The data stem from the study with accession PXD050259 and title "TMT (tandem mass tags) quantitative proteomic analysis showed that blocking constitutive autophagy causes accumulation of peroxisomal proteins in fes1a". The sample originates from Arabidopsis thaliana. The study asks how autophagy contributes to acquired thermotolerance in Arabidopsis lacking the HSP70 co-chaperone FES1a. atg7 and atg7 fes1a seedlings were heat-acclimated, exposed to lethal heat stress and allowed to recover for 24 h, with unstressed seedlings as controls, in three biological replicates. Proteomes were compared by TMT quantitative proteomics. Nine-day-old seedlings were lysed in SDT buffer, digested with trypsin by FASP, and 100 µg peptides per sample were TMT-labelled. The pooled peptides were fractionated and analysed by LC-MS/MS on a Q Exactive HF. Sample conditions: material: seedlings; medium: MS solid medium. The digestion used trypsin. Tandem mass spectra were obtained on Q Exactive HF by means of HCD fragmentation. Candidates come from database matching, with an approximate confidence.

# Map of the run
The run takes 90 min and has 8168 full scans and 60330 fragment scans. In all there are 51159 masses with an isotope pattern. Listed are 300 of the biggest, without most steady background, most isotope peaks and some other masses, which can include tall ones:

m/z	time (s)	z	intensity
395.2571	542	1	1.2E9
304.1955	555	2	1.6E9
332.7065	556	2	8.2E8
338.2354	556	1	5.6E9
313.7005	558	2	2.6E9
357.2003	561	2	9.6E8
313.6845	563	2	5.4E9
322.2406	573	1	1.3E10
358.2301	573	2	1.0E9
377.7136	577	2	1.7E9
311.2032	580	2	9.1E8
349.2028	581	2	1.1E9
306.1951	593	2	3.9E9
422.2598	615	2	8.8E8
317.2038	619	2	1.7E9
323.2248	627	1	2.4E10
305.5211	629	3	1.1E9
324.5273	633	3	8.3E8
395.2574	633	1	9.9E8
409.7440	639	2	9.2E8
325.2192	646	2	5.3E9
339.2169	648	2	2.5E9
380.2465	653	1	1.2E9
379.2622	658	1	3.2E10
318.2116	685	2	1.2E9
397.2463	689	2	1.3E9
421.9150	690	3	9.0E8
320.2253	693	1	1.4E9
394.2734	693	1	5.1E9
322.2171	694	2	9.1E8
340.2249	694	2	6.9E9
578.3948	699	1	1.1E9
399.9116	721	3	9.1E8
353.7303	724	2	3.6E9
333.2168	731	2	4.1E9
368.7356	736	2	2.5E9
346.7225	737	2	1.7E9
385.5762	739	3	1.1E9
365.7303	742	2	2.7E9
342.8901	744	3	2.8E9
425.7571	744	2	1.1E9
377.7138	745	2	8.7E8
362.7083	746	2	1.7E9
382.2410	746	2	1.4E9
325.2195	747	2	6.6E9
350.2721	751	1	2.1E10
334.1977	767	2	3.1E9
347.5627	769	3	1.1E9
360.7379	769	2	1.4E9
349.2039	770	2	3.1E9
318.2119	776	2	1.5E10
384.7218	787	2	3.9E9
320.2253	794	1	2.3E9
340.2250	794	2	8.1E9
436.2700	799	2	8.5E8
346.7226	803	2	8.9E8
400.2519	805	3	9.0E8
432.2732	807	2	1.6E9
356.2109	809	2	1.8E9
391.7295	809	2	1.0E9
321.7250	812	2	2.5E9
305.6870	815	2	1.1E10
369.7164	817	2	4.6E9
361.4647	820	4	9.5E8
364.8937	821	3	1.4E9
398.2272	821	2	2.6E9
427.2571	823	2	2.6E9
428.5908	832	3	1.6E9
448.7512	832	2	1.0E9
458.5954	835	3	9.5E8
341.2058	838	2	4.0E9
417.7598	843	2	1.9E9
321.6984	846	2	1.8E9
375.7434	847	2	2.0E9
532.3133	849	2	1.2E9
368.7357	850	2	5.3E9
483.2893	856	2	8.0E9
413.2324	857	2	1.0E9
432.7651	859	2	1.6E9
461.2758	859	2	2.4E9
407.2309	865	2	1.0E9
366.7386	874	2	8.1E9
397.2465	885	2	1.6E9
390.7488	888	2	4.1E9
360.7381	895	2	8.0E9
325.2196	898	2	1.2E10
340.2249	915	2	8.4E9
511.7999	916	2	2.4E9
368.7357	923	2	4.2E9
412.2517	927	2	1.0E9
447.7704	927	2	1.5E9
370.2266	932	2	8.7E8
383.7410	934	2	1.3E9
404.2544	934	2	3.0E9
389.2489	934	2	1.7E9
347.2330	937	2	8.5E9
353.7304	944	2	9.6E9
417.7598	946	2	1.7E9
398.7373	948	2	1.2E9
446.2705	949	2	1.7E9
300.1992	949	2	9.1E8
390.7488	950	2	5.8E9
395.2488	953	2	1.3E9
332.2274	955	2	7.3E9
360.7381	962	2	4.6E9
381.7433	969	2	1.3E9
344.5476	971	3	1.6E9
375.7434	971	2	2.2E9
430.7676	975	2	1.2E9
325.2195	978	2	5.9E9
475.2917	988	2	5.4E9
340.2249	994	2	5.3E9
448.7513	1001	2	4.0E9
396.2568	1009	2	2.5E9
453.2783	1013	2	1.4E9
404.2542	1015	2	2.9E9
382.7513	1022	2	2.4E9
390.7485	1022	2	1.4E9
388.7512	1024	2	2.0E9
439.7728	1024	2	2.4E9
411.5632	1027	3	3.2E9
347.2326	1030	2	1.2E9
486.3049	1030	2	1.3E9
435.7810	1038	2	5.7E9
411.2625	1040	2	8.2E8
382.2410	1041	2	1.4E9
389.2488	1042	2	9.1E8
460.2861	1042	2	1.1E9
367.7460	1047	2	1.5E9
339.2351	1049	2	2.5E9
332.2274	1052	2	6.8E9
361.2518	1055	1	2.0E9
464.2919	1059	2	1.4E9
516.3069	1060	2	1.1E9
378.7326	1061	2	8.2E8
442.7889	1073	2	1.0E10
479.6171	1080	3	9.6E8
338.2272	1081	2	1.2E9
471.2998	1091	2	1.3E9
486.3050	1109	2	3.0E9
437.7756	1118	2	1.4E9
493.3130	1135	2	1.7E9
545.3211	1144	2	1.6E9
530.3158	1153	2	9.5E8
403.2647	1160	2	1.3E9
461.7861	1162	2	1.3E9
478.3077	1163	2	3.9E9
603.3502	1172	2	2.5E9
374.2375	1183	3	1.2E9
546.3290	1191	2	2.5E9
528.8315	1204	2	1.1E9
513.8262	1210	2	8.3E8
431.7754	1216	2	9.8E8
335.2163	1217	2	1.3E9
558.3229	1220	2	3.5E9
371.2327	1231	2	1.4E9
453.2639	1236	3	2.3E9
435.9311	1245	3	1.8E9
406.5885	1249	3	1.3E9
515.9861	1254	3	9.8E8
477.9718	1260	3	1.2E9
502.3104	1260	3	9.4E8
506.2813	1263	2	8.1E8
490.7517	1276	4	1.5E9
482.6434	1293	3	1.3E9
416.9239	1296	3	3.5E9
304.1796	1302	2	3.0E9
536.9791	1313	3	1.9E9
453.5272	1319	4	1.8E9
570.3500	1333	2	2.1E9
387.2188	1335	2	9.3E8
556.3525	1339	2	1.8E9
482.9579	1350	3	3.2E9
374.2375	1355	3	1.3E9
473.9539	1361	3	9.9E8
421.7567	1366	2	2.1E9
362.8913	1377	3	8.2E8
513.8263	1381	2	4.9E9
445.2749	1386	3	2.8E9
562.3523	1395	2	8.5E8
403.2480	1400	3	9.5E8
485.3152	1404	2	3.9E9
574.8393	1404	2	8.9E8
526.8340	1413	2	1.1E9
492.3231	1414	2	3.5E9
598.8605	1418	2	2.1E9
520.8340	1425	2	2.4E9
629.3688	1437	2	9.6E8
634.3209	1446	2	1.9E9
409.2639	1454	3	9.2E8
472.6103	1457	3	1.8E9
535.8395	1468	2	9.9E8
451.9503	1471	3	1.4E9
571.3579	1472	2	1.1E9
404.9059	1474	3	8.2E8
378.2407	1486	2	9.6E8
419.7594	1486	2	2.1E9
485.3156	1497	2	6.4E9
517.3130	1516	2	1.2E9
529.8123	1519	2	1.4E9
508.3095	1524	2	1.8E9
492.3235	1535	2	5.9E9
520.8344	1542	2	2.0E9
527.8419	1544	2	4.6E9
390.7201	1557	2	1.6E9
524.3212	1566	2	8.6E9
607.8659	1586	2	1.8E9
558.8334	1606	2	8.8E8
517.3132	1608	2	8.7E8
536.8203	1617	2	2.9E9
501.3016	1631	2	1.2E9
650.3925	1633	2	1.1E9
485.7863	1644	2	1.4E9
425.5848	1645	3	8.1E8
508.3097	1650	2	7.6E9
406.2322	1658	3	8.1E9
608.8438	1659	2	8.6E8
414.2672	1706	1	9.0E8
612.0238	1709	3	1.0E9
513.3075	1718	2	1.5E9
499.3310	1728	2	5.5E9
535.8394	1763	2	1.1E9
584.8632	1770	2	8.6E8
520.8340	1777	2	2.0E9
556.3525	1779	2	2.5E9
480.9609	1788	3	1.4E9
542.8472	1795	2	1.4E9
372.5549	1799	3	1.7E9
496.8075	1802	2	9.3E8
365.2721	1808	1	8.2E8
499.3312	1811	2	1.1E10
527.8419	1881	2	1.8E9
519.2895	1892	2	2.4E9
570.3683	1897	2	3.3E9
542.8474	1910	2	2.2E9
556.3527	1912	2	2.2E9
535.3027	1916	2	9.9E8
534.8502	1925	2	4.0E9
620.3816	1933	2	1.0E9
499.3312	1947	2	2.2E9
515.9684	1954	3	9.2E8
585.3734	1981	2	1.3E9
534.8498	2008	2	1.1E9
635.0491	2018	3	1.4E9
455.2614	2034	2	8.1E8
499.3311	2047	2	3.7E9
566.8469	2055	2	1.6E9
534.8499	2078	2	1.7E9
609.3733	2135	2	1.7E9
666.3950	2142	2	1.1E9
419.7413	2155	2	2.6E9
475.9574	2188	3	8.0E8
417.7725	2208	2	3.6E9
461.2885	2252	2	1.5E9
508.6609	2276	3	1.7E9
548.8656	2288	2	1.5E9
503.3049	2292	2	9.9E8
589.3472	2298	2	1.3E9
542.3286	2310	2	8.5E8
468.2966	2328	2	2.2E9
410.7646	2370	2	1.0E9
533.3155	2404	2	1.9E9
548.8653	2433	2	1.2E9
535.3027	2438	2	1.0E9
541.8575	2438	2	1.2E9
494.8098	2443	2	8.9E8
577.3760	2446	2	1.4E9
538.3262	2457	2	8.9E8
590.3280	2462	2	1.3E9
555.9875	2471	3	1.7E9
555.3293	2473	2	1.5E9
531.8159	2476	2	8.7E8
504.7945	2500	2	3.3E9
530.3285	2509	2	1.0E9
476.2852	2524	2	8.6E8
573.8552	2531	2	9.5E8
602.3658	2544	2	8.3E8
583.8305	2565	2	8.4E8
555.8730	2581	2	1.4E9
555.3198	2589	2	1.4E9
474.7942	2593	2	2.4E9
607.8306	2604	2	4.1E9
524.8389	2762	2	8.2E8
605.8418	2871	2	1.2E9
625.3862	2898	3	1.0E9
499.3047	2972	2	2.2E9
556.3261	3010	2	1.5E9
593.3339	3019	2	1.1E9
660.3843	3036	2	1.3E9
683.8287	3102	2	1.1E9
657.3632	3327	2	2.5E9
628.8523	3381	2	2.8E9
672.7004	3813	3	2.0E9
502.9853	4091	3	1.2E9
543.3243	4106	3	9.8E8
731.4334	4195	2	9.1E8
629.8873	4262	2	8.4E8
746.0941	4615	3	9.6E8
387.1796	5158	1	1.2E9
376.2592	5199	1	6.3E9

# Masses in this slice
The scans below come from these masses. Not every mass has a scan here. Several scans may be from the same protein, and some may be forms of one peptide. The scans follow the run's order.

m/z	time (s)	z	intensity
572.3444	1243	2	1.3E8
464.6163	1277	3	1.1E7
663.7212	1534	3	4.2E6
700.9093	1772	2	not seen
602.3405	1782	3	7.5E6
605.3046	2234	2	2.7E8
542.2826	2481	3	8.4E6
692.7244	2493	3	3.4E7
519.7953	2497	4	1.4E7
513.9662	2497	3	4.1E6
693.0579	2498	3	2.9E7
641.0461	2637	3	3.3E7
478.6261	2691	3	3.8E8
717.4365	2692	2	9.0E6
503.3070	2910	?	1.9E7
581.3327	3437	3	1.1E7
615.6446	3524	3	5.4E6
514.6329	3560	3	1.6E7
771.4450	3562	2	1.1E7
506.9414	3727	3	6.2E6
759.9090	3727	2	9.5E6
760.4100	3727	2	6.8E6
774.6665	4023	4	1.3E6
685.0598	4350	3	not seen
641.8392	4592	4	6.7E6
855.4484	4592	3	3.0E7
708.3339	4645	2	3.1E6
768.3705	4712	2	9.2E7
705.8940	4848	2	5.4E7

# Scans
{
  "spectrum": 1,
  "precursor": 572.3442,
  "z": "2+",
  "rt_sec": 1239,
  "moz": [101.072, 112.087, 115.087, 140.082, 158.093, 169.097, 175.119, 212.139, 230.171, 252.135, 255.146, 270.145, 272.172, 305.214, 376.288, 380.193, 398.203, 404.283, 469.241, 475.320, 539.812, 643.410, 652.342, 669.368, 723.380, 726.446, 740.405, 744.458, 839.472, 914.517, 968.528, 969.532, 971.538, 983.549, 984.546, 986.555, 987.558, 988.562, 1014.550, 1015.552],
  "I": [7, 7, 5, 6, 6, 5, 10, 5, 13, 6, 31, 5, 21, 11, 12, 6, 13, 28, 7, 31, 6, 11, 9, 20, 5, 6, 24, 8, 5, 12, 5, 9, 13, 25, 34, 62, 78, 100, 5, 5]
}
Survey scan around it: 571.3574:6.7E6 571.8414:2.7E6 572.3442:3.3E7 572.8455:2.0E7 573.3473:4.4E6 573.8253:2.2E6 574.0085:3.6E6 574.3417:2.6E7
Labelled peaks: 101.072 = immonium Q, 112.087 = immonium R-NH3, 158.093 = y1-NH3, 175.119 = y1, 252.135 = int. PAT-H2O, 255.146 = y2-NH3, 270.145 = int. PAT, 272.172 = y2, 305.214 = cleaved tag, 376.288 = a1, 398.203 = int. PATQ, 404.283 = b1, 475.320 = b2, 643.410 = b4, 652.342 = y6-NH3, 669.368 = y6, 723.380 = y7-NH3, 726.446 = b5-H2O, 740.405 = y7, 744.458 = b5
Possible peptides:
* (tmtpro)-VAPATQPR [0.99]
Source protein: Photosystem I P700 chlorophyll a apoprotein A1 (psaA, P56766)

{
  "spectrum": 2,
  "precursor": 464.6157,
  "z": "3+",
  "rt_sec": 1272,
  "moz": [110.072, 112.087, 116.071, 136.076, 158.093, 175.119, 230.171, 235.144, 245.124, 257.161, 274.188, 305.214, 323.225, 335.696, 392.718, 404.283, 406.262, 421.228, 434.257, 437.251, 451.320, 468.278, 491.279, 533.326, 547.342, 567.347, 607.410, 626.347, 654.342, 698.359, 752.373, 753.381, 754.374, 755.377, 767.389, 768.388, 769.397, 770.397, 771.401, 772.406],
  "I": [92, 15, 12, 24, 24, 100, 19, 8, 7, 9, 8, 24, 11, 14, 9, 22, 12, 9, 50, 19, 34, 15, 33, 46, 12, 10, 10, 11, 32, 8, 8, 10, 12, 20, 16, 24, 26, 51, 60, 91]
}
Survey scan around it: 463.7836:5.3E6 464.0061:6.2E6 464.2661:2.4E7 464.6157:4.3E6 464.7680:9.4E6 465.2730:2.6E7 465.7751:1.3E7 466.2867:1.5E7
Labelled peaks: 110.072 = immonium H, 305.214 = cleaved tag, 335.696 = b3²⁺, 392.718 = b4²⁺, 404.283 = b1, 421.228 = b5²⁺, 451.320 = y1, 533.326 = b2, 607.410 = y3
Possible peptides:
* (tmtpro)-VEHNGVK(tmtpro) at M+1 [0.98]
Source protein: Vacuolar protein sorting-associated protein 26B (VPS26B, Q9T091) (or a close relative)

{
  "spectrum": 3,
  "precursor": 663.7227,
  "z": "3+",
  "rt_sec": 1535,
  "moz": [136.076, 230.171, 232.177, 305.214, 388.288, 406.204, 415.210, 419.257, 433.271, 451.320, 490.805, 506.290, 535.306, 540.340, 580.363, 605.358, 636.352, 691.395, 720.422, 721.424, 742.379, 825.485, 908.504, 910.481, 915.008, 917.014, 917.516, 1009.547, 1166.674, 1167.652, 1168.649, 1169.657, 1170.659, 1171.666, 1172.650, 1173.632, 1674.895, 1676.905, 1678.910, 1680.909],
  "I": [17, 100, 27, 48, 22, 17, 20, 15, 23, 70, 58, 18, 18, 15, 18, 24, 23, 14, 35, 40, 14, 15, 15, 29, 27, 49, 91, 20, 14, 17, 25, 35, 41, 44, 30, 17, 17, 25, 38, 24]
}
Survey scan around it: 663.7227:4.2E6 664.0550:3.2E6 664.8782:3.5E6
Labelled peaks: 305.214 = cleaved tag, 433.271 = b1, 451.320 = y1, 490.805 = b3²⁺, 540.340 = b4²⁺, 580.363 = y2, 691.395 = y3-H2O, 910.481 = y5, 1009.547 = y6
Possible peptides:
* (tmtpro)-QK(tmtpro)DVSNEEK(tmtpro) [0.99]
Source protein: AT4g34920/F11I11_160 (T11I11.160, Q9SW43)

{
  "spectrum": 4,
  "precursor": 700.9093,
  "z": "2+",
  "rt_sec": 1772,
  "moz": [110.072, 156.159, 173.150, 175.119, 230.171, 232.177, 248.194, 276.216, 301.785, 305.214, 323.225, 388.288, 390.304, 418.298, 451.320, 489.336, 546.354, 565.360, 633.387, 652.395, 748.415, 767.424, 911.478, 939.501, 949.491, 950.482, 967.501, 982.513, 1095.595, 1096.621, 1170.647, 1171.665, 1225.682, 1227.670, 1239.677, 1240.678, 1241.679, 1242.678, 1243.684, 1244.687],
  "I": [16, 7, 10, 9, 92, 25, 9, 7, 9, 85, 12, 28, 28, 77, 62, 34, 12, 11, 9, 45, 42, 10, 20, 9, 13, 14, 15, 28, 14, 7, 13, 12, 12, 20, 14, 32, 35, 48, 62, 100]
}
Labelled peaks: 305.214 = cleaved tag, 390.304 = a1, 418.298 = b1, 451.320 = y1, 489.336 = b2, 546.354 = b3, 565.360 = y2, 633.387 = b4, 652.395 = y3, 748.415 = b5, 767.424 = y4, 911.478 = y6, 949.491 = b7, 982.513 = y7
Possible peptides:
* (tmtpro)-LAGSDSNK(tmtpro) at M+1 [0.99]
Source protein: Uncharacterized protein AT4g33940 (F17I5.130, O81762)

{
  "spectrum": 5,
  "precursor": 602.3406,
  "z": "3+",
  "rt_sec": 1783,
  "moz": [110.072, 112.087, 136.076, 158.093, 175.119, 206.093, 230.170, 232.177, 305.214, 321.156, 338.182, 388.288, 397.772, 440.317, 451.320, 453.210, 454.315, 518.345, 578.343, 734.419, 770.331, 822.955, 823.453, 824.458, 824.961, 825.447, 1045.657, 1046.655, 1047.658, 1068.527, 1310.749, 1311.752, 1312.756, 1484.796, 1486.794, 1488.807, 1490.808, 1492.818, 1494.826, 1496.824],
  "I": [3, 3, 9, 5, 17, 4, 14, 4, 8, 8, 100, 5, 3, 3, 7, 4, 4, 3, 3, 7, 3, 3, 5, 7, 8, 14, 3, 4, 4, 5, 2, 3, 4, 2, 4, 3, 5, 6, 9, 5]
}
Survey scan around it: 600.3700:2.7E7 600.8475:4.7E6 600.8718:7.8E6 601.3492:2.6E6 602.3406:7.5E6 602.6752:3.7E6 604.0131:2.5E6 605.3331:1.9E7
Labelled peaks: 112.087 = immonium R-NH3, 136.076 = immonium Y, 158.093 = y1-NH3, 175.119 = y1, 305.214 = cleaved tag, 321.156 = y2-NH3, 338.182 = y2, 397.772 = b2²⁺, 453.210 = y3, 454.315 = b3²⁺, 518.345 = b4²⁺, 734.419 = b8²⁺, 770.331 = y6
Possible peptides:
* (tmtpro)-K(tmtpro)GIQTSEDYR [0.99]
Source protein: Calreticulin-1 (CRT1, O04151) (or a close relative)

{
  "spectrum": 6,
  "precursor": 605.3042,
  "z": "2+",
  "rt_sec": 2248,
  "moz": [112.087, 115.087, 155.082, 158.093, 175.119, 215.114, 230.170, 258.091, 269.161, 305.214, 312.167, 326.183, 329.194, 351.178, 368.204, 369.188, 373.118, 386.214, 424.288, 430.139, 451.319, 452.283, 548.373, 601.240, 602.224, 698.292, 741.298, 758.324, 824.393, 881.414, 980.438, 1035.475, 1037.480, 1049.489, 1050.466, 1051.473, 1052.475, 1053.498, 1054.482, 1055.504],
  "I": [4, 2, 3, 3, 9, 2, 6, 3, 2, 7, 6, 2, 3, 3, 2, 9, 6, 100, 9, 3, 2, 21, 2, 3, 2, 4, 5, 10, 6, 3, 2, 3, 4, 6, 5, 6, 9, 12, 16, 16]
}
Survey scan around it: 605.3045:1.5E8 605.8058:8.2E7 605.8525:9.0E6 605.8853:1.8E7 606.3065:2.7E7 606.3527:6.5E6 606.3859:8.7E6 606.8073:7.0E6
Labelled peaks: 112.087 = immonium R-NH3, 155.082 = int. GP, 158.093 = y1-NH3, 175.119 = y1, 215.114 = y2-NH3, 258.091 = int. PC(cam), 305.214 = cleaved tag, 312.167 = y3-NH3, 329.194 = y3, 368.204 = y4-H2O, 369.188 = y4-NH3, 373.118 = int. PC(cam)D, 386.214 = y4, 424.288 = a1, 430.139 = int. PC(cam)DG, 452.283 = b1, 741.298 = y7-NH3, 758.324 = y7, 824.393 = b4, 881.414 = b5
Possible peptides:
* (tmtpro)-FPC(cam)DGPGR [0.98]
Source protein: Photosystem I P700 chlorophyll a apoprotein A1 (psaA, P56766) (or a close relative)

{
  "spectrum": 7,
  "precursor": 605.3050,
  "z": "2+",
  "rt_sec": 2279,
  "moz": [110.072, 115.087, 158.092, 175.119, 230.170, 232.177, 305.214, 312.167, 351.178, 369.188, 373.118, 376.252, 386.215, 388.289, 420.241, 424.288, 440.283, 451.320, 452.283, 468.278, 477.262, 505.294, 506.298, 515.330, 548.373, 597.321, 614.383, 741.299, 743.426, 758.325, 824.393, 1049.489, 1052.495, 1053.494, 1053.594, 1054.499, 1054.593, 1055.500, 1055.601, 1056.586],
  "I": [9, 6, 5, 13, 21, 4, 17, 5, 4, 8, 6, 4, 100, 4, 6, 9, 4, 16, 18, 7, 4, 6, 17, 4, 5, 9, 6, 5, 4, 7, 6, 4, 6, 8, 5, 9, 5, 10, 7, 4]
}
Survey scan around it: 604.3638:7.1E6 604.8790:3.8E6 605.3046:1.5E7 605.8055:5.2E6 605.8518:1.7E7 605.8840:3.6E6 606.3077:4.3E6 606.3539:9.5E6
Same precursor as scan 6. Shared peaks include scan 6's b1, b4, y1, y4 and y7.
Labelled peaks: 158.092 = y1-NH3, 175.119 = y1, 305.214 = cleaved tag, 312.167 = y3-NH3, 369.188 = y4-NH3, 373.118 = int. PC(cam)D, 386.215 = y4, 424.288 = a1, 452.283 = b1, 741.299 = y7-NH3, 758.325 = y7, 824.393 = b4
Possible peptides:
* (tmtpro)-FPC(cam)DGPGR [0.90]
Source protein: Photosystem I P700 chlorophyll a apoprotein A1 (psaA, P56766) (or a close relative)

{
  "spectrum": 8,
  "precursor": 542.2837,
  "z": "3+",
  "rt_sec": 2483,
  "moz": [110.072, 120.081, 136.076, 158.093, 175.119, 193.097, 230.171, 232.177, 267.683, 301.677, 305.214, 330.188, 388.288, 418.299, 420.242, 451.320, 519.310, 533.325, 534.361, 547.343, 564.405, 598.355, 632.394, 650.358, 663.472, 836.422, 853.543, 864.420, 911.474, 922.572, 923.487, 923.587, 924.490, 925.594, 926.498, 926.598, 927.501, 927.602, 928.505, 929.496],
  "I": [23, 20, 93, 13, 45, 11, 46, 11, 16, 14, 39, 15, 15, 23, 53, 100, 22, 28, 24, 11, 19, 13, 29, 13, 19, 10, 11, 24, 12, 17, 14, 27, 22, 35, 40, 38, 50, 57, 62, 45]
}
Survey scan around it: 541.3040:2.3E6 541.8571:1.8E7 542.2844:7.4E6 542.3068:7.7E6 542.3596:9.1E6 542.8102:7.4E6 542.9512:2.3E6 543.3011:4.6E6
Labelled peaks: 136.076 = immonium Y, 305.214 = cleaved tag, 418.299 = b1, 451.320 = y1, 533.325 = b2, 598.355 = y2, 836.422 = a6, 864.420 = b6
Possible peptides:
* (tmtpro)-LDC(cam)GGGYM(ox)K(tmtpro) [0.99]
Source protein: Calreticulin-1 (CRT1, O04151) (or a close relative)

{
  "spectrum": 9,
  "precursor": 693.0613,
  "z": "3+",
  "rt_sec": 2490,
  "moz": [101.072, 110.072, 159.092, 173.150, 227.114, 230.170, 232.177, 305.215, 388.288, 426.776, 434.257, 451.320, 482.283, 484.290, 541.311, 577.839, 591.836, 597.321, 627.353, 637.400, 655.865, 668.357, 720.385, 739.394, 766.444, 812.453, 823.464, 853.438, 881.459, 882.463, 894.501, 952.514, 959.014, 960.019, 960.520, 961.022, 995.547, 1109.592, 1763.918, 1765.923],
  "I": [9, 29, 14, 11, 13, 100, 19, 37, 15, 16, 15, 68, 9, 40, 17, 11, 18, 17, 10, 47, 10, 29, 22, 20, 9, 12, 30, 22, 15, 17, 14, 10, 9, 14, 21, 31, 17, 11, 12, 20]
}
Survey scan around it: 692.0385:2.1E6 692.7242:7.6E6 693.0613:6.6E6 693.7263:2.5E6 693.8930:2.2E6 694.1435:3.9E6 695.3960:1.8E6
Labelled peaks: 159.092 = immonium W, 305.215 = cleaved tag, 426.776 = b2²⁺, 451.320 = y1, 484.290 = b3²⁺, 541.311 = b4²⁺, 591.836 = b5²⁺, 627.353 = b6²⁺, 637.400 = y2, 655.865 = b7²⁺, 720.385 = b8²⁺, 766.444 = y3, 823.464 = y4, 894.501 = y5, 995.547 = y6, 1109.592 = y7
Possible peptides:
* (tmtpro)-K(tmtpro)DDNTAGEWK(tmtpro) at M+1 [0.99]
Source protein: Calreticulin-1 (CRT1, O04151) (or a close relative)

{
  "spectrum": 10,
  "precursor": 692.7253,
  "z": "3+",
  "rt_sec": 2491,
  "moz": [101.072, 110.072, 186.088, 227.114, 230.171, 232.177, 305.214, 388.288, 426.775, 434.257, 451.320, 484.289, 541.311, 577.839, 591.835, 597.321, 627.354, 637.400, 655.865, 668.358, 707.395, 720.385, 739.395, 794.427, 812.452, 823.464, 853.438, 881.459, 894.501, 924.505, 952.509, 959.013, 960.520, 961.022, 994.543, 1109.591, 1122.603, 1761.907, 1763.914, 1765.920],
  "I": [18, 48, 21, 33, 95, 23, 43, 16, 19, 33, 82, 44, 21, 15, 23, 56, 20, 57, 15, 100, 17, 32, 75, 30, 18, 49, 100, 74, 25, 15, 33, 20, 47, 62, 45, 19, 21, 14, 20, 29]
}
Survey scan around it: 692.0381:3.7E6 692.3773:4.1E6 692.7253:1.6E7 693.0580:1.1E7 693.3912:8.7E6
Labelled peaks: 305.214 = cleaved tag, 426.775 = b2²⁺, 451.320 = y1, 484.289 = b3²⁺, 541.311 = b4²⁺, 591.835 = b5²⁺, 627.354 = b6²⁺, 637.400 = y2, 655.865 = b7²⁺, 720.385 = b8²⁺, 823.464 = y4, 894.501 = y5, 1109.591 = y7
Possible peptides:
* (tmtpro)-K(tmtpro)DDNTAGEWK(tmtpro) [0.99]
Source protein: Calreticulin-1 (CRT1, O04151) (or a close relative)

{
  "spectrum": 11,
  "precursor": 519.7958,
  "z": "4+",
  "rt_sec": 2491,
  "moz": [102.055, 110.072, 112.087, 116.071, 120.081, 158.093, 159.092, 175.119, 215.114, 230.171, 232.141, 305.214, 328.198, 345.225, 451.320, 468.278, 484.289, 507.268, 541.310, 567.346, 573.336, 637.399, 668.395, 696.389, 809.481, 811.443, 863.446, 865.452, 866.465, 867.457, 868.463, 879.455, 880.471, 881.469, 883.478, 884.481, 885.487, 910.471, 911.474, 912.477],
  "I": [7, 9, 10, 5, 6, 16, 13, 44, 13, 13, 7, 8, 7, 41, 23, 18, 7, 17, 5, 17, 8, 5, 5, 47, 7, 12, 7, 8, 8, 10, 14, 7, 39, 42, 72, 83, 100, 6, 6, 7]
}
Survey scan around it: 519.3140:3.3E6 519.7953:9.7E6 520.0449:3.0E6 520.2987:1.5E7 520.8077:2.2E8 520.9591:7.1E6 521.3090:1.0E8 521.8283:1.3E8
Same neutral mass as scan 10, at another charge and at about the same time. The peaks in common include that scan's b3²⁺, b4²⁺, y1 and y2.
Labelled peaks: 102.055 = immonium E, 159.092 = immonium W, 305.214 = cleaved tag, 451.320 = y1, 484.289 = b3²⁺, 541.310 = b4²⁺, 637.399 = y2
Possible peptides:
* (tmtpro)-K(tmtpro)DDNTAGEWK(tmtpro) [0.90]
Source protein: Calreticulin-1 (CRT1, O04151) (or a close relative)

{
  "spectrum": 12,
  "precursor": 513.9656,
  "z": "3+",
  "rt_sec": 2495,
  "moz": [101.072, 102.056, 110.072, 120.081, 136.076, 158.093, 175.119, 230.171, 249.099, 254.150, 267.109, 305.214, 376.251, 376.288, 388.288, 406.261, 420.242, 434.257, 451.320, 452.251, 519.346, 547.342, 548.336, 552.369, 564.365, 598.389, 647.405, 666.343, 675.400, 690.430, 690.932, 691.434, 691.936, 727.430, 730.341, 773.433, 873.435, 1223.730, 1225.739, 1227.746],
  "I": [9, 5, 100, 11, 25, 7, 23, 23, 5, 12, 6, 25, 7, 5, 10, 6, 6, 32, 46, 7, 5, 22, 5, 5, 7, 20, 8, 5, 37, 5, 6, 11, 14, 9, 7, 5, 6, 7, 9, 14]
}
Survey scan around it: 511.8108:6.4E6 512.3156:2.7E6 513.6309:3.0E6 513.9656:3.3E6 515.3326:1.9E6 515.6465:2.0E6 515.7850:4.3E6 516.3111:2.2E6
Labelled peaks: 101.072 = immonium Q, 102.056 = immonium E, 110.072 = immonium H, 120.081 = immonium F, 249.099 = int. HE-H2O, 267.109 = int. HE, 305.214 = cleaved tag, 406.261 = a1, 434.257 = b1, 451.320 = y1, 519.346 = a2, 547.342 = b2, 598.389 = y2, 647.405 = a3, 675.400 = b3, 727.430 = y3
Possible peptides:
* (tmtpro)-ELQHEFK(tmtpro) at M+1 [0.99]
Source protein: DExH-box ATP-dependent RNA helicase DExH10 (HEN2, Q9ZVW2)

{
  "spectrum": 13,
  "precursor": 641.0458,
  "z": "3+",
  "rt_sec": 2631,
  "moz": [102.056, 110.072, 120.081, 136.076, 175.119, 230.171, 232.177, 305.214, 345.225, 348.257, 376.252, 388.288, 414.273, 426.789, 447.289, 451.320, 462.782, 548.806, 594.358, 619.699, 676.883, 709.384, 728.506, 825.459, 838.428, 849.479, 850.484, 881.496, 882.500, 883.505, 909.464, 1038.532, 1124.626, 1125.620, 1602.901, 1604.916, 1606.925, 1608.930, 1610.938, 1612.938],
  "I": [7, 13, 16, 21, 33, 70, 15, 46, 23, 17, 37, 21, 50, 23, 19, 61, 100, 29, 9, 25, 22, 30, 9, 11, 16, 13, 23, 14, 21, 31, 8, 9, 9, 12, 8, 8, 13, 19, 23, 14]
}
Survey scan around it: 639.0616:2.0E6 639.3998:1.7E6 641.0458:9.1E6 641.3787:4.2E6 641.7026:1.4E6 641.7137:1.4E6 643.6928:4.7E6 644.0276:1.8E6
Labelled peaks: 102.056 = immonium E, 120.081 = immonium F, 305.214 = cleaved tag, 348.257 = a1, 376.252 = b1, 447.289 = b2, 451.320 = y1, 594.358 = b3, 709.384 = b4, 838.428 = b5, 909.464 = b6
Possible peptides:
* (tmtpro)-AAFDEAEK(tmtpro)K(tmtpro) [0.99]
Source protein: Calreticulin-1 (CRT1, O04151) (or a close relative)

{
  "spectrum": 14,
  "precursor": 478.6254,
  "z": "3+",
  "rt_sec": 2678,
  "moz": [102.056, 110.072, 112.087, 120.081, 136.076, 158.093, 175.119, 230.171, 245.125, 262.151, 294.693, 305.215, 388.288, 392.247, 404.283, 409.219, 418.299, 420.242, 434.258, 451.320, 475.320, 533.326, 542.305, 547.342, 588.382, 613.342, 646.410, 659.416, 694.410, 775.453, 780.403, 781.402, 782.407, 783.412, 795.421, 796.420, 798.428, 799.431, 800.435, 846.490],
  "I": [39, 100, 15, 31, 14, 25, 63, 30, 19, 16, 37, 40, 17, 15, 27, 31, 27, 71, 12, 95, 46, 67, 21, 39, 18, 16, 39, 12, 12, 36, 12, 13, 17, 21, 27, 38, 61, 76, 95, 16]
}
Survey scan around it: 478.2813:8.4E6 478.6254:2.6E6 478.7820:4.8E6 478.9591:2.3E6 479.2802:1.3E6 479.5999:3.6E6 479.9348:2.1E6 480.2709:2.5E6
Labelled peaks: 102.056 = immonium E, 110.072 = immonium H, 294.693 = y2²⁺, 305.215 = cleaved tag, 392.247 = a1, 420.242 = b1, 451.320 = y1, 533.326 = b2, 588.382 = y2, 646.410 = b3, 659.416 = y3, 775.453 = b4, 846.490 = b5
Possible peptides:
* (tmtpro)-DILEAHK(tmtpro) [0.99]
Source protein: Photosystem I P700 chlorophyll a apoprotein A1 (psaA, P56766)

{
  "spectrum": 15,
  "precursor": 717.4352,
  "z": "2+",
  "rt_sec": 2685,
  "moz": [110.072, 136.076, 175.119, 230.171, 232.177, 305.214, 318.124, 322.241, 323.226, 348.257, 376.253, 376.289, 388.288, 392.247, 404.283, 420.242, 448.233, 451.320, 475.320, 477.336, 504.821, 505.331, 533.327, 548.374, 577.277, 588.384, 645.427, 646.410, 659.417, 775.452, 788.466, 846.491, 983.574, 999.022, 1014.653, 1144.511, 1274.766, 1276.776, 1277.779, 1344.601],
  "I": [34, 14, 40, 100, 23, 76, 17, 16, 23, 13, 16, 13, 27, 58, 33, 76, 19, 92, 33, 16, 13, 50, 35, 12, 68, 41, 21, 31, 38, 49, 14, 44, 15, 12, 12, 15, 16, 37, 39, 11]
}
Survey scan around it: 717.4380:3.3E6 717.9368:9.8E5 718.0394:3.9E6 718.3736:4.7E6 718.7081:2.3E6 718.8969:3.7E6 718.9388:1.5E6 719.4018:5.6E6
Same neutral mass as scan 14, in a different charge state and at about the same time. Shared peaks include that scan's b1, b2, b3, b4, b5, y1, y2 and y3.
Labelled peaks: 110.072 = immonium H, 305.214 = cleaved tag, 392.247 = a1, 420.242 = b1, 451.320 = y1, 505.331 = a2, 533.327 = b2, 588.384 = y2, 646.410 = b3, 659.417 = y3, 775.452 = b4, 788.466 = y4, 846.491 = b5
Possible peptides:
* (tmtpro)-DILEAHK(tmtpro) [0.98]
Source protein: Photosystem I P700 chlorophyll a apoprotein A1 (psaA, P56766)

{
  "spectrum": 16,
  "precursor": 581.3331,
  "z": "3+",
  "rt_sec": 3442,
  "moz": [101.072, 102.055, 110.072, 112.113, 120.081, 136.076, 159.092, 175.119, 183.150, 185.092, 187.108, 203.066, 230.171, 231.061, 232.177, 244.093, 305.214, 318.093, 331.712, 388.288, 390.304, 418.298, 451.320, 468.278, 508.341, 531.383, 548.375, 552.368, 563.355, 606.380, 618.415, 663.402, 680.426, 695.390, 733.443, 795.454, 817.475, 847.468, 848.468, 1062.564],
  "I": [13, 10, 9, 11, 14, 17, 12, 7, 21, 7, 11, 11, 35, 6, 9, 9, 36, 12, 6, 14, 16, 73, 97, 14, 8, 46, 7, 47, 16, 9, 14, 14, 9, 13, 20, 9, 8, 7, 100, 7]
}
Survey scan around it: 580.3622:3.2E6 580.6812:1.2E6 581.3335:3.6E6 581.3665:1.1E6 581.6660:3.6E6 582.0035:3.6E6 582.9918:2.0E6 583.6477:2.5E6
Labelled peaks: 101.072 = immonium Q, 203.066 = int. SD, 231.061 = int. DD, 244.093 = int. DQ, 305.214 = cleaved tag, 318.093 = int. SDD, 331.712 = y3-H2O²⁺, 390.304 = a1, 418.298 = b1, 451.320 = y1, 531.383 = b2, 552.368 = y2, 618.415 = b3, 663.402 = y3-NH3, 680.426 = y3, 733.443 = b4, 795.454 = y4, 848.468 = b5, 1062.564 = b7
Possible peptides:
* (tmtpro)-LLSDDVDQTK(tmtpro) [0.99]
Source protein: Calreticulin-1 (CRT1, O04151)

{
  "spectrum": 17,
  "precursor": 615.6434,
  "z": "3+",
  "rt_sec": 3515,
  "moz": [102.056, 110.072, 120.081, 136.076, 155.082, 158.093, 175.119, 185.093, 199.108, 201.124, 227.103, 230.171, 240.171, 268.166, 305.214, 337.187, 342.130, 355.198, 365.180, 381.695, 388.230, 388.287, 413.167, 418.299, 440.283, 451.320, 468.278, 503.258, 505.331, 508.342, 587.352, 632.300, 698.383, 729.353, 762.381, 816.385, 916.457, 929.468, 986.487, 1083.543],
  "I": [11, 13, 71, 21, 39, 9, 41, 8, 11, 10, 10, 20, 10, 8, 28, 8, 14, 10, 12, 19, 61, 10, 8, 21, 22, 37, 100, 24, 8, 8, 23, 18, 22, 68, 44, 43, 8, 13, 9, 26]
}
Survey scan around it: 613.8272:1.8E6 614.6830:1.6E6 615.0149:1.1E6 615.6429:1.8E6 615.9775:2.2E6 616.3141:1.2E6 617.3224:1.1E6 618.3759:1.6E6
Labelled peaks: 102.056 = immonium E, 120.081 = immonium F, 136.076 = immonium Y, 155.082 = int. PG, 158.093 = y1-NH3, 175.119 = y1, 185.093 = int. SP, 199.108 = int. PE-CO, 201.124 = int. LS, 227.103 = int. PE, 268.166 = int. PGL, 305.214 = cleaved tag, 342.130 = int. PED, 355.198 = int. PGLS, 365.180 = y7²⁺, 388.230 = y4, 413.167 = int. PEDA, 440.283 = a1, 468.278 = b1, 503.258 = y5, 587.352 = a2, 632.300 = y6, 698.383 = b3-CH4SO, 729.353 = y7, 762.381 = b3, 816.385 = y8, 916.457 = b5, 929.468 = y9, 986.487 = y10, 1083.543 = y11
Possible peptides:
* (tmtpro)-YFM(ox)PGLSPEDAAAR [0.99]
Source protein: Photosynthetic NDH subunit of lumenal location 2, chloroplastic (PNSL2, Q9XI73)

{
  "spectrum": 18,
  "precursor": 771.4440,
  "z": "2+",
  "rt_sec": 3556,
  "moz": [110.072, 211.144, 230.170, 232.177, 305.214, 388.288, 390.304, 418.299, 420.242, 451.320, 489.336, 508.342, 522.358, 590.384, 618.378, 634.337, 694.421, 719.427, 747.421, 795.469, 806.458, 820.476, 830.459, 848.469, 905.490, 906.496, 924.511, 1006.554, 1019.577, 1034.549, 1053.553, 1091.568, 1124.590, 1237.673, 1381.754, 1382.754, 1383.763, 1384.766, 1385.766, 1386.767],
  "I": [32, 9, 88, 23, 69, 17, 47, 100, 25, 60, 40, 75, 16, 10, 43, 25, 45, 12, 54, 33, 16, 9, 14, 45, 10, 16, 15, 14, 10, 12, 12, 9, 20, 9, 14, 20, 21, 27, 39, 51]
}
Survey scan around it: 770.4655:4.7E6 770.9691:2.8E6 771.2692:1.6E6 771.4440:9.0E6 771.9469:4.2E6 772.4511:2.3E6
Labelled peaks: 305.214 = cleaved tag, 390.304 = a1, 418.299 = b1, 451.320 = y1, 489.336 = b2, 508.342 = y2, 590.384 = a3, 618.378 = b3, 694.421 = y3, 719.427 = a4, 747.421 = b4, 795.469 = y4, 820.476 = a5, 830.459 = b5-H2O, 848.469 = b5, 906.496 = y5-H2O, 924.511 = y5, 1006.554 = a6, 1034.549 = b6, 1053.553 = y6, 1091.568 = b7, 1124.590 = y7
Possible peptides:
* (tmtpro)-LAEETWGK(tmtpro) [0.99]
Source protein: Calreticulin-1 (CRT1, O04151)

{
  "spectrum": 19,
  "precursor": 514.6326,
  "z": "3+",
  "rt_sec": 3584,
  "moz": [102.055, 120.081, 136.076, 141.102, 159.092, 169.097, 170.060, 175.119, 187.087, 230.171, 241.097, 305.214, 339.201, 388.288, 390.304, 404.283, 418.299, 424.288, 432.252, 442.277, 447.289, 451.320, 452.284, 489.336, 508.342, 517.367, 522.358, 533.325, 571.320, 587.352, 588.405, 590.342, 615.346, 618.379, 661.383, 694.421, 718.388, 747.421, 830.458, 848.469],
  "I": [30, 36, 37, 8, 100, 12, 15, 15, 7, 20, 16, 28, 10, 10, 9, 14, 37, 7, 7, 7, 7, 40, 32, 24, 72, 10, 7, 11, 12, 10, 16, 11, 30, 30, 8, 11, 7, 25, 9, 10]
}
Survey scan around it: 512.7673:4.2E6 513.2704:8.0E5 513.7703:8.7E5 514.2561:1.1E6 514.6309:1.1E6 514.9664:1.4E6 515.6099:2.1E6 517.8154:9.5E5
Same neutral mass as scan 18, at another charge and at about the same time. Shared peaks include scan 18's b1, b2, b3, b4, b5, y1, y2 and y3.
Labelled peaks: 102.055 = immonium E, 159.092 = immonium W, 305.214 = cleaved tag, 339.201 = y3-NH3²⁺, 390.304 = a1, 418.299 = b1, 451.320 = y1, 489.336 = b2, 508.342 = y2, 618.379 = b3, 694.421 = y3, 747.421 = b4, 830.458 = b5-H2O, 848.469 = b5
Possible peptides:
* (tmtpro)-LAEETWGK(tmtpro) [0.99]
Source protein: Calreticulin-1 (CRT1, O04151)

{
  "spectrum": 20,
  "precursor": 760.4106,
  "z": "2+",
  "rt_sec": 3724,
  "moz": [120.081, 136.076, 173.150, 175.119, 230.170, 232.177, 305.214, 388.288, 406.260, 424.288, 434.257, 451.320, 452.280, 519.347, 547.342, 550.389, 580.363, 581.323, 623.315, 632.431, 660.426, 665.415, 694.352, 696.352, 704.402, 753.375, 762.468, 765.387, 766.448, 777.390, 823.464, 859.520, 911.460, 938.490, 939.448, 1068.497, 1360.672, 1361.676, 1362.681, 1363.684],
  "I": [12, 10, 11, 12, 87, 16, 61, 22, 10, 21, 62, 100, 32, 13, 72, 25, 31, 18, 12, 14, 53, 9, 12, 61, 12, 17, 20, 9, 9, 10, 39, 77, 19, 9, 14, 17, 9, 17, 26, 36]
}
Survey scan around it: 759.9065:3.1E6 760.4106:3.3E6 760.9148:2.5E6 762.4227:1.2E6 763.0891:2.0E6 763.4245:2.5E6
Labelled peaks: 120.081 = immonium F, 305.214 = cleaved tag, 424.288 = a1, 451.320 = y1, 452.280 = b1, 580.363 = y2, 581.323 = b2, 696.352 = b3, 753.375 = b4, 766.448 = y3, 823.464 = y4, 911.460 = a5, 938.490 = y5, 939.448 = b5, 1068.497 = b6
Possible peptides:
* (tmtpro)-FEDGWEK(tmtpro) at M+1 [0.99]
Source protein: Calreticulin-1 (CRT1, O04151)

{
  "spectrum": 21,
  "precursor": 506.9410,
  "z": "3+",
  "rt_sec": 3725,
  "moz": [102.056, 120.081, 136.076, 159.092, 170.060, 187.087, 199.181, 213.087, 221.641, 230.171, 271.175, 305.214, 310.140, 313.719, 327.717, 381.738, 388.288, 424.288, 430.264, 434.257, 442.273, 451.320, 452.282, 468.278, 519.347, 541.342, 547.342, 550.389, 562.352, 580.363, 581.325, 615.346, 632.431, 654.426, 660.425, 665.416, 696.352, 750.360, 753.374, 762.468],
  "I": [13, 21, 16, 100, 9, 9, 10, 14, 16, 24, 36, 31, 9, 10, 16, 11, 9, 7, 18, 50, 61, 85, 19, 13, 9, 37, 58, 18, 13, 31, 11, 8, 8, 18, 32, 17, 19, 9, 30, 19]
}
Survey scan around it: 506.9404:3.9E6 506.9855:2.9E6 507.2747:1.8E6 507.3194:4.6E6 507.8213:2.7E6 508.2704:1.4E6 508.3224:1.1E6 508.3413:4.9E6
Labelled peaks: 102.056 = immonium E, 120.081 = immonium F, 159.092 = immonium W, 305.214 = cleaved tag, 424.288 = a1, 451.320 = y1, 452.282 = b1, 562.352 = y2-H2O, 580.363 = y2, 581.325 = b2, 696.352 = b3, 753.374 = b4
Possible peptides:
* (tmtpro)-FEDGWEK(tmtpro) [0.99]
Source protein: Calreticulin-1 (CRT1, O04151)

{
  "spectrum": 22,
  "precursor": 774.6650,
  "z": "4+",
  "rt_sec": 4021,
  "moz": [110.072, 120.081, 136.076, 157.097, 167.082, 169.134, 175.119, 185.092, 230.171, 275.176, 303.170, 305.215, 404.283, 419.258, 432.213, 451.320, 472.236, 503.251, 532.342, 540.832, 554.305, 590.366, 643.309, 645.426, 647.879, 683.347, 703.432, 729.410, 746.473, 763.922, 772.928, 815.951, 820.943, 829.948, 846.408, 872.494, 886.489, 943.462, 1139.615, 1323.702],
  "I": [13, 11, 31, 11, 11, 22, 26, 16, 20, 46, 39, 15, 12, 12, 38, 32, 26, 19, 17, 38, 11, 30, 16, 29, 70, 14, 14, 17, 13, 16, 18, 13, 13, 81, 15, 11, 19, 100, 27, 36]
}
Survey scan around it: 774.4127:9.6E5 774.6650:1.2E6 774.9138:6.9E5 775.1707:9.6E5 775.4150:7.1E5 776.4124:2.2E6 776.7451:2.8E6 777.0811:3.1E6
Labelled peaks: none made
Possible peptides: no reliable match

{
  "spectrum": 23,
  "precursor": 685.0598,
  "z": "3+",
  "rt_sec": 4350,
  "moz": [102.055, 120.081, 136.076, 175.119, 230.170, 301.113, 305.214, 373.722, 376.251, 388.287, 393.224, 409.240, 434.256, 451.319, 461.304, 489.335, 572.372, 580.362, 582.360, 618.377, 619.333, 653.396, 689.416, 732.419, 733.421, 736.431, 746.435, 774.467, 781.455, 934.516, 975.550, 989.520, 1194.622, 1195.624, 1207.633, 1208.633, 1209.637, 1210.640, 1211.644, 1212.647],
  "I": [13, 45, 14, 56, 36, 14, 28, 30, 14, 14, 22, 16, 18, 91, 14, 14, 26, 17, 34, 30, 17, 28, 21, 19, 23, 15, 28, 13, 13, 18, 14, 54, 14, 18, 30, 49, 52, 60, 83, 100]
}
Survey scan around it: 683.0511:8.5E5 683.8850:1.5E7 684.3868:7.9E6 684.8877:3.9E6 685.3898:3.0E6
Labelled peaks: 102.055 = immonium E, 301.113 = int. GAGD, 305.214 = cleaved tag, 376.251 = b1, 451.319 = y1, 489.335 = b2, 582.360 = y2, 618.377 = b3, 653.396 = y3, 689.416 = b4, 746.435 = b5, 781.455 = y4, 989.520 = b8
Possible peptides:
* (tmtpro)-AIEAGAGDLAVQAMK(tmtpro) [0.99]
Source protein: Uncharacterized protein AT4g33940 (F17I5.130, O81762)

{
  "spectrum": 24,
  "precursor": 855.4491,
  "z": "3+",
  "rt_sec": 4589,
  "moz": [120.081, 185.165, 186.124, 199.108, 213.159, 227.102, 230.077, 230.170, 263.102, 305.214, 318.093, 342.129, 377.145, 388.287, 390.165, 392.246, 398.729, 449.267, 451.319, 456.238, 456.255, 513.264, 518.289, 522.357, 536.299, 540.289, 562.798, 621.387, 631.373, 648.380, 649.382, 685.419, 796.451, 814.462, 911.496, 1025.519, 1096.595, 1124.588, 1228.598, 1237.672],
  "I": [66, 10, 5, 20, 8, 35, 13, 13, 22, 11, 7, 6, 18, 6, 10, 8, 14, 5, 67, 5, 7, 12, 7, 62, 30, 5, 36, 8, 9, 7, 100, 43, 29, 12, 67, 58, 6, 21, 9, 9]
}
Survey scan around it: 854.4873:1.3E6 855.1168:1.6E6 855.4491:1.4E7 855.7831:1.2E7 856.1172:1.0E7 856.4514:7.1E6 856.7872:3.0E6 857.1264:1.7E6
Labelled peaks: 120.081 = immonium F, 185.165 = int. VL-CO, 199.108 = int. PE-CO, 213.159 = int. VL, 227.102 = int. PE, 230.077 = int. DN, 263.102 = int. FD, 305.214 = cleaved tag, 318.093 = int. SDD, 342.129 = int. DPE, 377.145 = int. FDN, 390.165 = int. PEY, 392.246 = b1, 398.729 = y4-H2O²⁺, 449.267 = b2, 451.319 = y1, 456.255 = y5²⁺, 518.289 = b3-H2O, 522.357 = y2, 536.299 = b3, 621.387 = a4, 631.373 = b4-H2O, 649.382 = b4, 685.419 = y3, 796.451 = b5, 814.462 = y4, 1025.519 = b7, 1096.595 = a8, 1124.588 = b8, 1228.598 = y8, 1237.672 = b9
Possible peptides:
* (tmtpro)-SGSLFDNVLVSDDPEYAK(tmtpro) [0.99]
Source protein: Calreticulin-1 (CRT1, O04151)

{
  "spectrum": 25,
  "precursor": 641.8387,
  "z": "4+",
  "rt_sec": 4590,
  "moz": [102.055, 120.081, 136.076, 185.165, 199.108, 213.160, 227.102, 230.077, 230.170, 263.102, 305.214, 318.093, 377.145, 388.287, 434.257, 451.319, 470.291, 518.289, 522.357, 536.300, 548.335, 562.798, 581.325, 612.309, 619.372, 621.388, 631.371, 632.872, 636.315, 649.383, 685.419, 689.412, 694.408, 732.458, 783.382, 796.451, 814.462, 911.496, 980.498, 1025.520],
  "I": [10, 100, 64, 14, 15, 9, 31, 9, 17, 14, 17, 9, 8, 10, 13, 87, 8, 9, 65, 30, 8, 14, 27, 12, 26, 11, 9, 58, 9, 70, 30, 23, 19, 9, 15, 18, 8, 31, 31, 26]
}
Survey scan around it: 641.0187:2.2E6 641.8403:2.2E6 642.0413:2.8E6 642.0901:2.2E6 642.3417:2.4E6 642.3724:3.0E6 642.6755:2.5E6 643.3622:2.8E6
The same neutral mass as scan 24, at another charge and at about the same time. The peaks in common include scan 24's b3, b4, b5, b7, y1, y2, y3 and y4.
Labelled peaks: 102.055 = immonium E, 120.081 = immonium F, 136.076 = immonium Y, 185.165 = int. VL-CO, 199.108 = int. PE-CO, 213.160 = int. VL, 227.102 = int. PE, 230.077 = int. DN, 263.102 = int. FD, 305.214 = cleaved tag, 318.093 = int. SDD, 377.145 = int. FDN, 451.319 = y1, 518.289 = b3-H2O, 522.357 = y2, 536.300 = b3, 621.388 = a4, 631.371 = b4-H2O, 649.383 = b4, 685.419 = y3, 796.451 = b5, 814.462 = y4, 1025.520 = b7
Possible peptides:
* (tmtpro)-SGSLFDNVLVSDDPEYAK(tmtpro) [0.99]
Source protein: Calreticulin-1 (CRT1, O04151)

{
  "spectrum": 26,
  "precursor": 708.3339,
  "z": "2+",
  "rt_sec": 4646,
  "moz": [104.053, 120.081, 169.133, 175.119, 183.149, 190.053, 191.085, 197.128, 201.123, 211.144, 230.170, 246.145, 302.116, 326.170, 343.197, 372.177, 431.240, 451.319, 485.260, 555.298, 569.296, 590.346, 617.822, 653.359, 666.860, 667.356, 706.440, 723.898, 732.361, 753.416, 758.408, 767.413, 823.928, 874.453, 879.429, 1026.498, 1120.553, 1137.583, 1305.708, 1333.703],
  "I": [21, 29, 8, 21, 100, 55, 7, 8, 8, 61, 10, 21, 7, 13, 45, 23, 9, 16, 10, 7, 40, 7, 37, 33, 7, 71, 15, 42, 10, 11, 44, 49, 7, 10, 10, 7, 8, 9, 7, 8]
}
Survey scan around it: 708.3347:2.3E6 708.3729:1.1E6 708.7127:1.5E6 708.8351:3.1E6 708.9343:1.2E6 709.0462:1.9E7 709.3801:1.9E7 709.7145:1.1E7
Labelled peaks: 104.053 = immonium M, 120.081 = immonium F, 175.119 = y1, 190.053 = b1, 326.170 = b3-CH4SO, 732.361 = y6, 879.429 = y7, 1026.498 = y8
Possible peptides:
* (ac)-M(ox)LSFFSNQIDR [0.99]
Source protein: AT4g34920/F11I11_160 (T11I11.160, Q9SW43)

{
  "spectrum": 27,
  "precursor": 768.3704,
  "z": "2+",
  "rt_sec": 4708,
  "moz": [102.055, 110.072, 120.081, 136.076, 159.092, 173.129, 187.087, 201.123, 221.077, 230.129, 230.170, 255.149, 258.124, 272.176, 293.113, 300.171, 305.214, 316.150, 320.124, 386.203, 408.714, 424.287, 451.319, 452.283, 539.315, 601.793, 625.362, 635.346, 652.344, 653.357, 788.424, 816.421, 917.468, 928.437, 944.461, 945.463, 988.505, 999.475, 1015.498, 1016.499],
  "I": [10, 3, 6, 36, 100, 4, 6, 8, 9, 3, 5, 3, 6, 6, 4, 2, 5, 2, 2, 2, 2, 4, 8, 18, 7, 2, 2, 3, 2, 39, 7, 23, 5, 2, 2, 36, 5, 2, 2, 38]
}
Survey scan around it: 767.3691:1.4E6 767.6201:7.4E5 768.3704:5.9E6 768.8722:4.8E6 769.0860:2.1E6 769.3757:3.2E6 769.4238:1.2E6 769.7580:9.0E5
Labelled peaks: 102.055 = immonium E, 120.081 = immonium F, 136.076 = immonium Y, 159.092 = immonium W, 173.129 = int. LS-CO, 201.123 = int. LS, 221.077 = y2, 230.129 = int. AW-CO, 258.124 = int. AW, 272.176 = int. WL-CO, 293.113 = int. YE, 300.171 = int. WL, 305.214 = cleaved tag, 316.150 = y3-H2O, 424.287 = a1, 452.283 = b1, 539.315 = b2, 625.362 = a3, 635.346 = b3-H2O, 653.357 = b3, 788.424 = a4, 816.421 = b4, 917.468 = a5, 928.437 = b5-NH3, 945.463 = b5, 988.505 = a6, 999.475 = b6-NH3, 1016.499 = b6
Possible peptides:
* (tmtpro)-FSNYEAWLSD [0.99]
Source protein: Photosystem I P700 chlorophyll a apoprotein A1 (psaA, P56766)

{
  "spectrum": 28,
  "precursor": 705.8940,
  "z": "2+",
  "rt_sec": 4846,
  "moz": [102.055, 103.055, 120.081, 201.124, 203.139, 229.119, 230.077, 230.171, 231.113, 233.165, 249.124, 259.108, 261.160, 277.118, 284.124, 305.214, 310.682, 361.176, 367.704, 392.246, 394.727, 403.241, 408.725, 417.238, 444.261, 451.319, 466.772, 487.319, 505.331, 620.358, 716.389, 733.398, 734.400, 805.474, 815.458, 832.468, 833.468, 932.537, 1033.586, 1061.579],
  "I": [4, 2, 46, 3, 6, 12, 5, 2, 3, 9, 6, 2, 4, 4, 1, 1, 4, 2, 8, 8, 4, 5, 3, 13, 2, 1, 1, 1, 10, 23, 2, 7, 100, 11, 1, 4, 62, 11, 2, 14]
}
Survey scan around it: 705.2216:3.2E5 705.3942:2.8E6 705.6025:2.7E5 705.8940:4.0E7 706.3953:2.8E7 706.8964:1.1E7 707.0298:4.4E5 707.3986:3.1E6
Labelled peaks: 102.055 = immonium E, 120.081 = immonium F, 201.124 = int. ID-CO, 203.139 = y2, 229.119 = int. ID, 230.077 = int. DN, 233.165 = int. FL-CO, 249.124 = int. EF-CO, 259.108 = int. EF-H2O, 261.160 = int. FL, 277.118 = int. EF, 305.214 = cleaved tag, 392.246 = b1, 487.319 = b2-H2O, 505.331 = b2, 620.358 = b3, 716.389 = b4-H2O, 734.400 = b4, 805.474 = a5, 815.458 = b5-H2O, 833.468 = b5, 932.537 = b6, 1033.586 = a7, 1061.579 = b7
Possible peptides:
* (tmtpro)-SIDNVVEFLA [0.99]
Source protein: Photosynthetic NDH subunit of lumenal location 2, chloroplastic (PNSL2, Q9XI73)

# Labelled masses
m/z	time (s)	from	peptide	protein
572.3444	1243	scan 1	(tmtpro)-VAPATQPR	psaA
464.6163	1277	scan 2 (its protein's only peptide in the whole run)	(tmtpro)-VEHNGVK(tmtpro) at M+1	VPS26B (or a close relative) (rests on one peptide)
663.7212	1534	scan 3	(tmtpro)-QK(tmtpro)DVSNEEK(tmtpro)	T11I11.160
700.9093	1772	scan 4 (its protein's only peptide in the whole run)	(tmtpro)-LAGSDSNK(tmtpro) at M+1	F17I5.130 (rests on one peptide)
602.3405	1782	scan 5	(tmtpro)-K(tmtpro)GIQTSEDYR	CRT1 (or a close relative)
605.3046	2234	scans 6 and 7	(tmtpro)-FPC(cam)DGPGR	psaA (or a close relative)
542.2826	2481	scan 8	(tmtpro)-LDC(cam)GGGYM(ox)K(tmtpro)	CRT1 (or a close relative)
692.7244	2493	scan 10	(tmtpro)-K(tmtpro)DDNTAGEWK(tmtpro)	CRT1 (or a close relative)
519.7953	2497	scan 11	(tmtpro)-K(tmtpro)DDNTAGEWK(tmtpro)	CRT1 (or a close relative)
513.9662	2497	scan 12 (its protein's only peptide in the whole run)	(tmtpro)-ELQHEFK(tmtpro) at M+1	HEN2 (rests on one peptide)
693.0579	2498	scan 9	(tmtpro)-K(tmtpro)DDNTAGEWK(tmtpro) at M+1	CRT1 (or a close relative)
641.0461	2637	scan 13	(tmtpro)-AAFDEAEK(tmtpro)K(tmtpro)	CRT1 (or a close relative)
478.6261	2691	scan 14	(tmtpro)-DILEAHK(tmtpro)	psaA
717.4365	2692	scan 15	(tmtpro)-DILEAHK(tmtpro)	psaA
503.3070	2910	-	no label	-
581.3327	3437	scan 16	(tmtpro)-LLSDDVDQTK(tmtpro)	CRT1
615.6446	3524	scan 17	(tmtpro)-YFM(ox)PGLSPEDAAAR	PNSL2
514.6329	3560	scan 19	(tmtpro)-LAEETWGK(tmtpro)	CRT1
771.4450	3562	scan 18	(tmtpro)-LAEETWGK(tmtpro)	CRT1
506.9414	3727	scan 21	(tmtpro)-FEDGWEK(tmtpro)	CRT1
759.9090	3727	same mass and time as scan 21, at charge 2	(tmtpro)-FEDGWEK(tmtpro)	CRT1
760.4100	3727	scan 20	(tmtpro)-FEDGWEK(tmtpro) at M+1	CRT1
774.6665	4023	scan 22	no label	-
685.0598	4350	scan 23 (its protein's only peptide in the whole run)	(tmtpro)-AIEAGAGDLAVQAMK(tmtpro)	F17I5.130 (rests on one peptide)
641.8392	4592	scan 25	(tmtpro)-SGSLFDNVLVSDDPEYAK(tmtpro)	CRT1
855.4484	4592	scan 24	(tmtpro)-SGSLFDNVLVSDDPEYAK(tmtpro)	CRT1
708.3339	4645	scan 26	(ac)-M(ox)LSFFSNQIDR	T11I11.160
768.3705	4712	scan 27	(tmtpro)-FSNYEAWLSD	psaA
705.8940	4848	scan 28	(tmtpro)-SIDNVVEFLA	PNSL2

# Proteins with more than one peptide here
- Scans 1, 6, 7, 14, 15 and 27: 4 peptides of Photosystem I P700 chlorophyll a apoprotein A1 (psaA, P56766). These scans cover residues 95-104, 321-327, 571-578 and 708-715 of its 750 residues. 1 of the peptides could also come from a close relative.
- Scans 3 and 26: 2 peptides of AT4g34920/F11I11_160 (T11I11.160, Q9SW43). These scans cover residues 1-20 of its 318 residues.
- Scans 4 and 23: 2 peptides of Uncharacterized protein AT4g33940 (F17I5.130, O81762). These scans cover residues 535-542 and 589-603 of its 670 residues.
- Scans 5, 8, 9, 10, 11, 13, 16, 18, 19, 20, 21, 24 and 25: 8 peptides of Calreticulin-1 (CRT1, O04151). These scans cover residues 30-36, 45-54, 67-76, 106-124, 327-344, 346-353 and 360-368 of its 425 residues. 4 of the peptides could also come from a close relative.
- Scans 17 and 28: 2 peptides of Photosynthetic NDH subunit of lumenal location 2, chloroplastic (PNSL2, Q9XI73). These scans cover residues 79-92 and 181-190 of its 190 residues.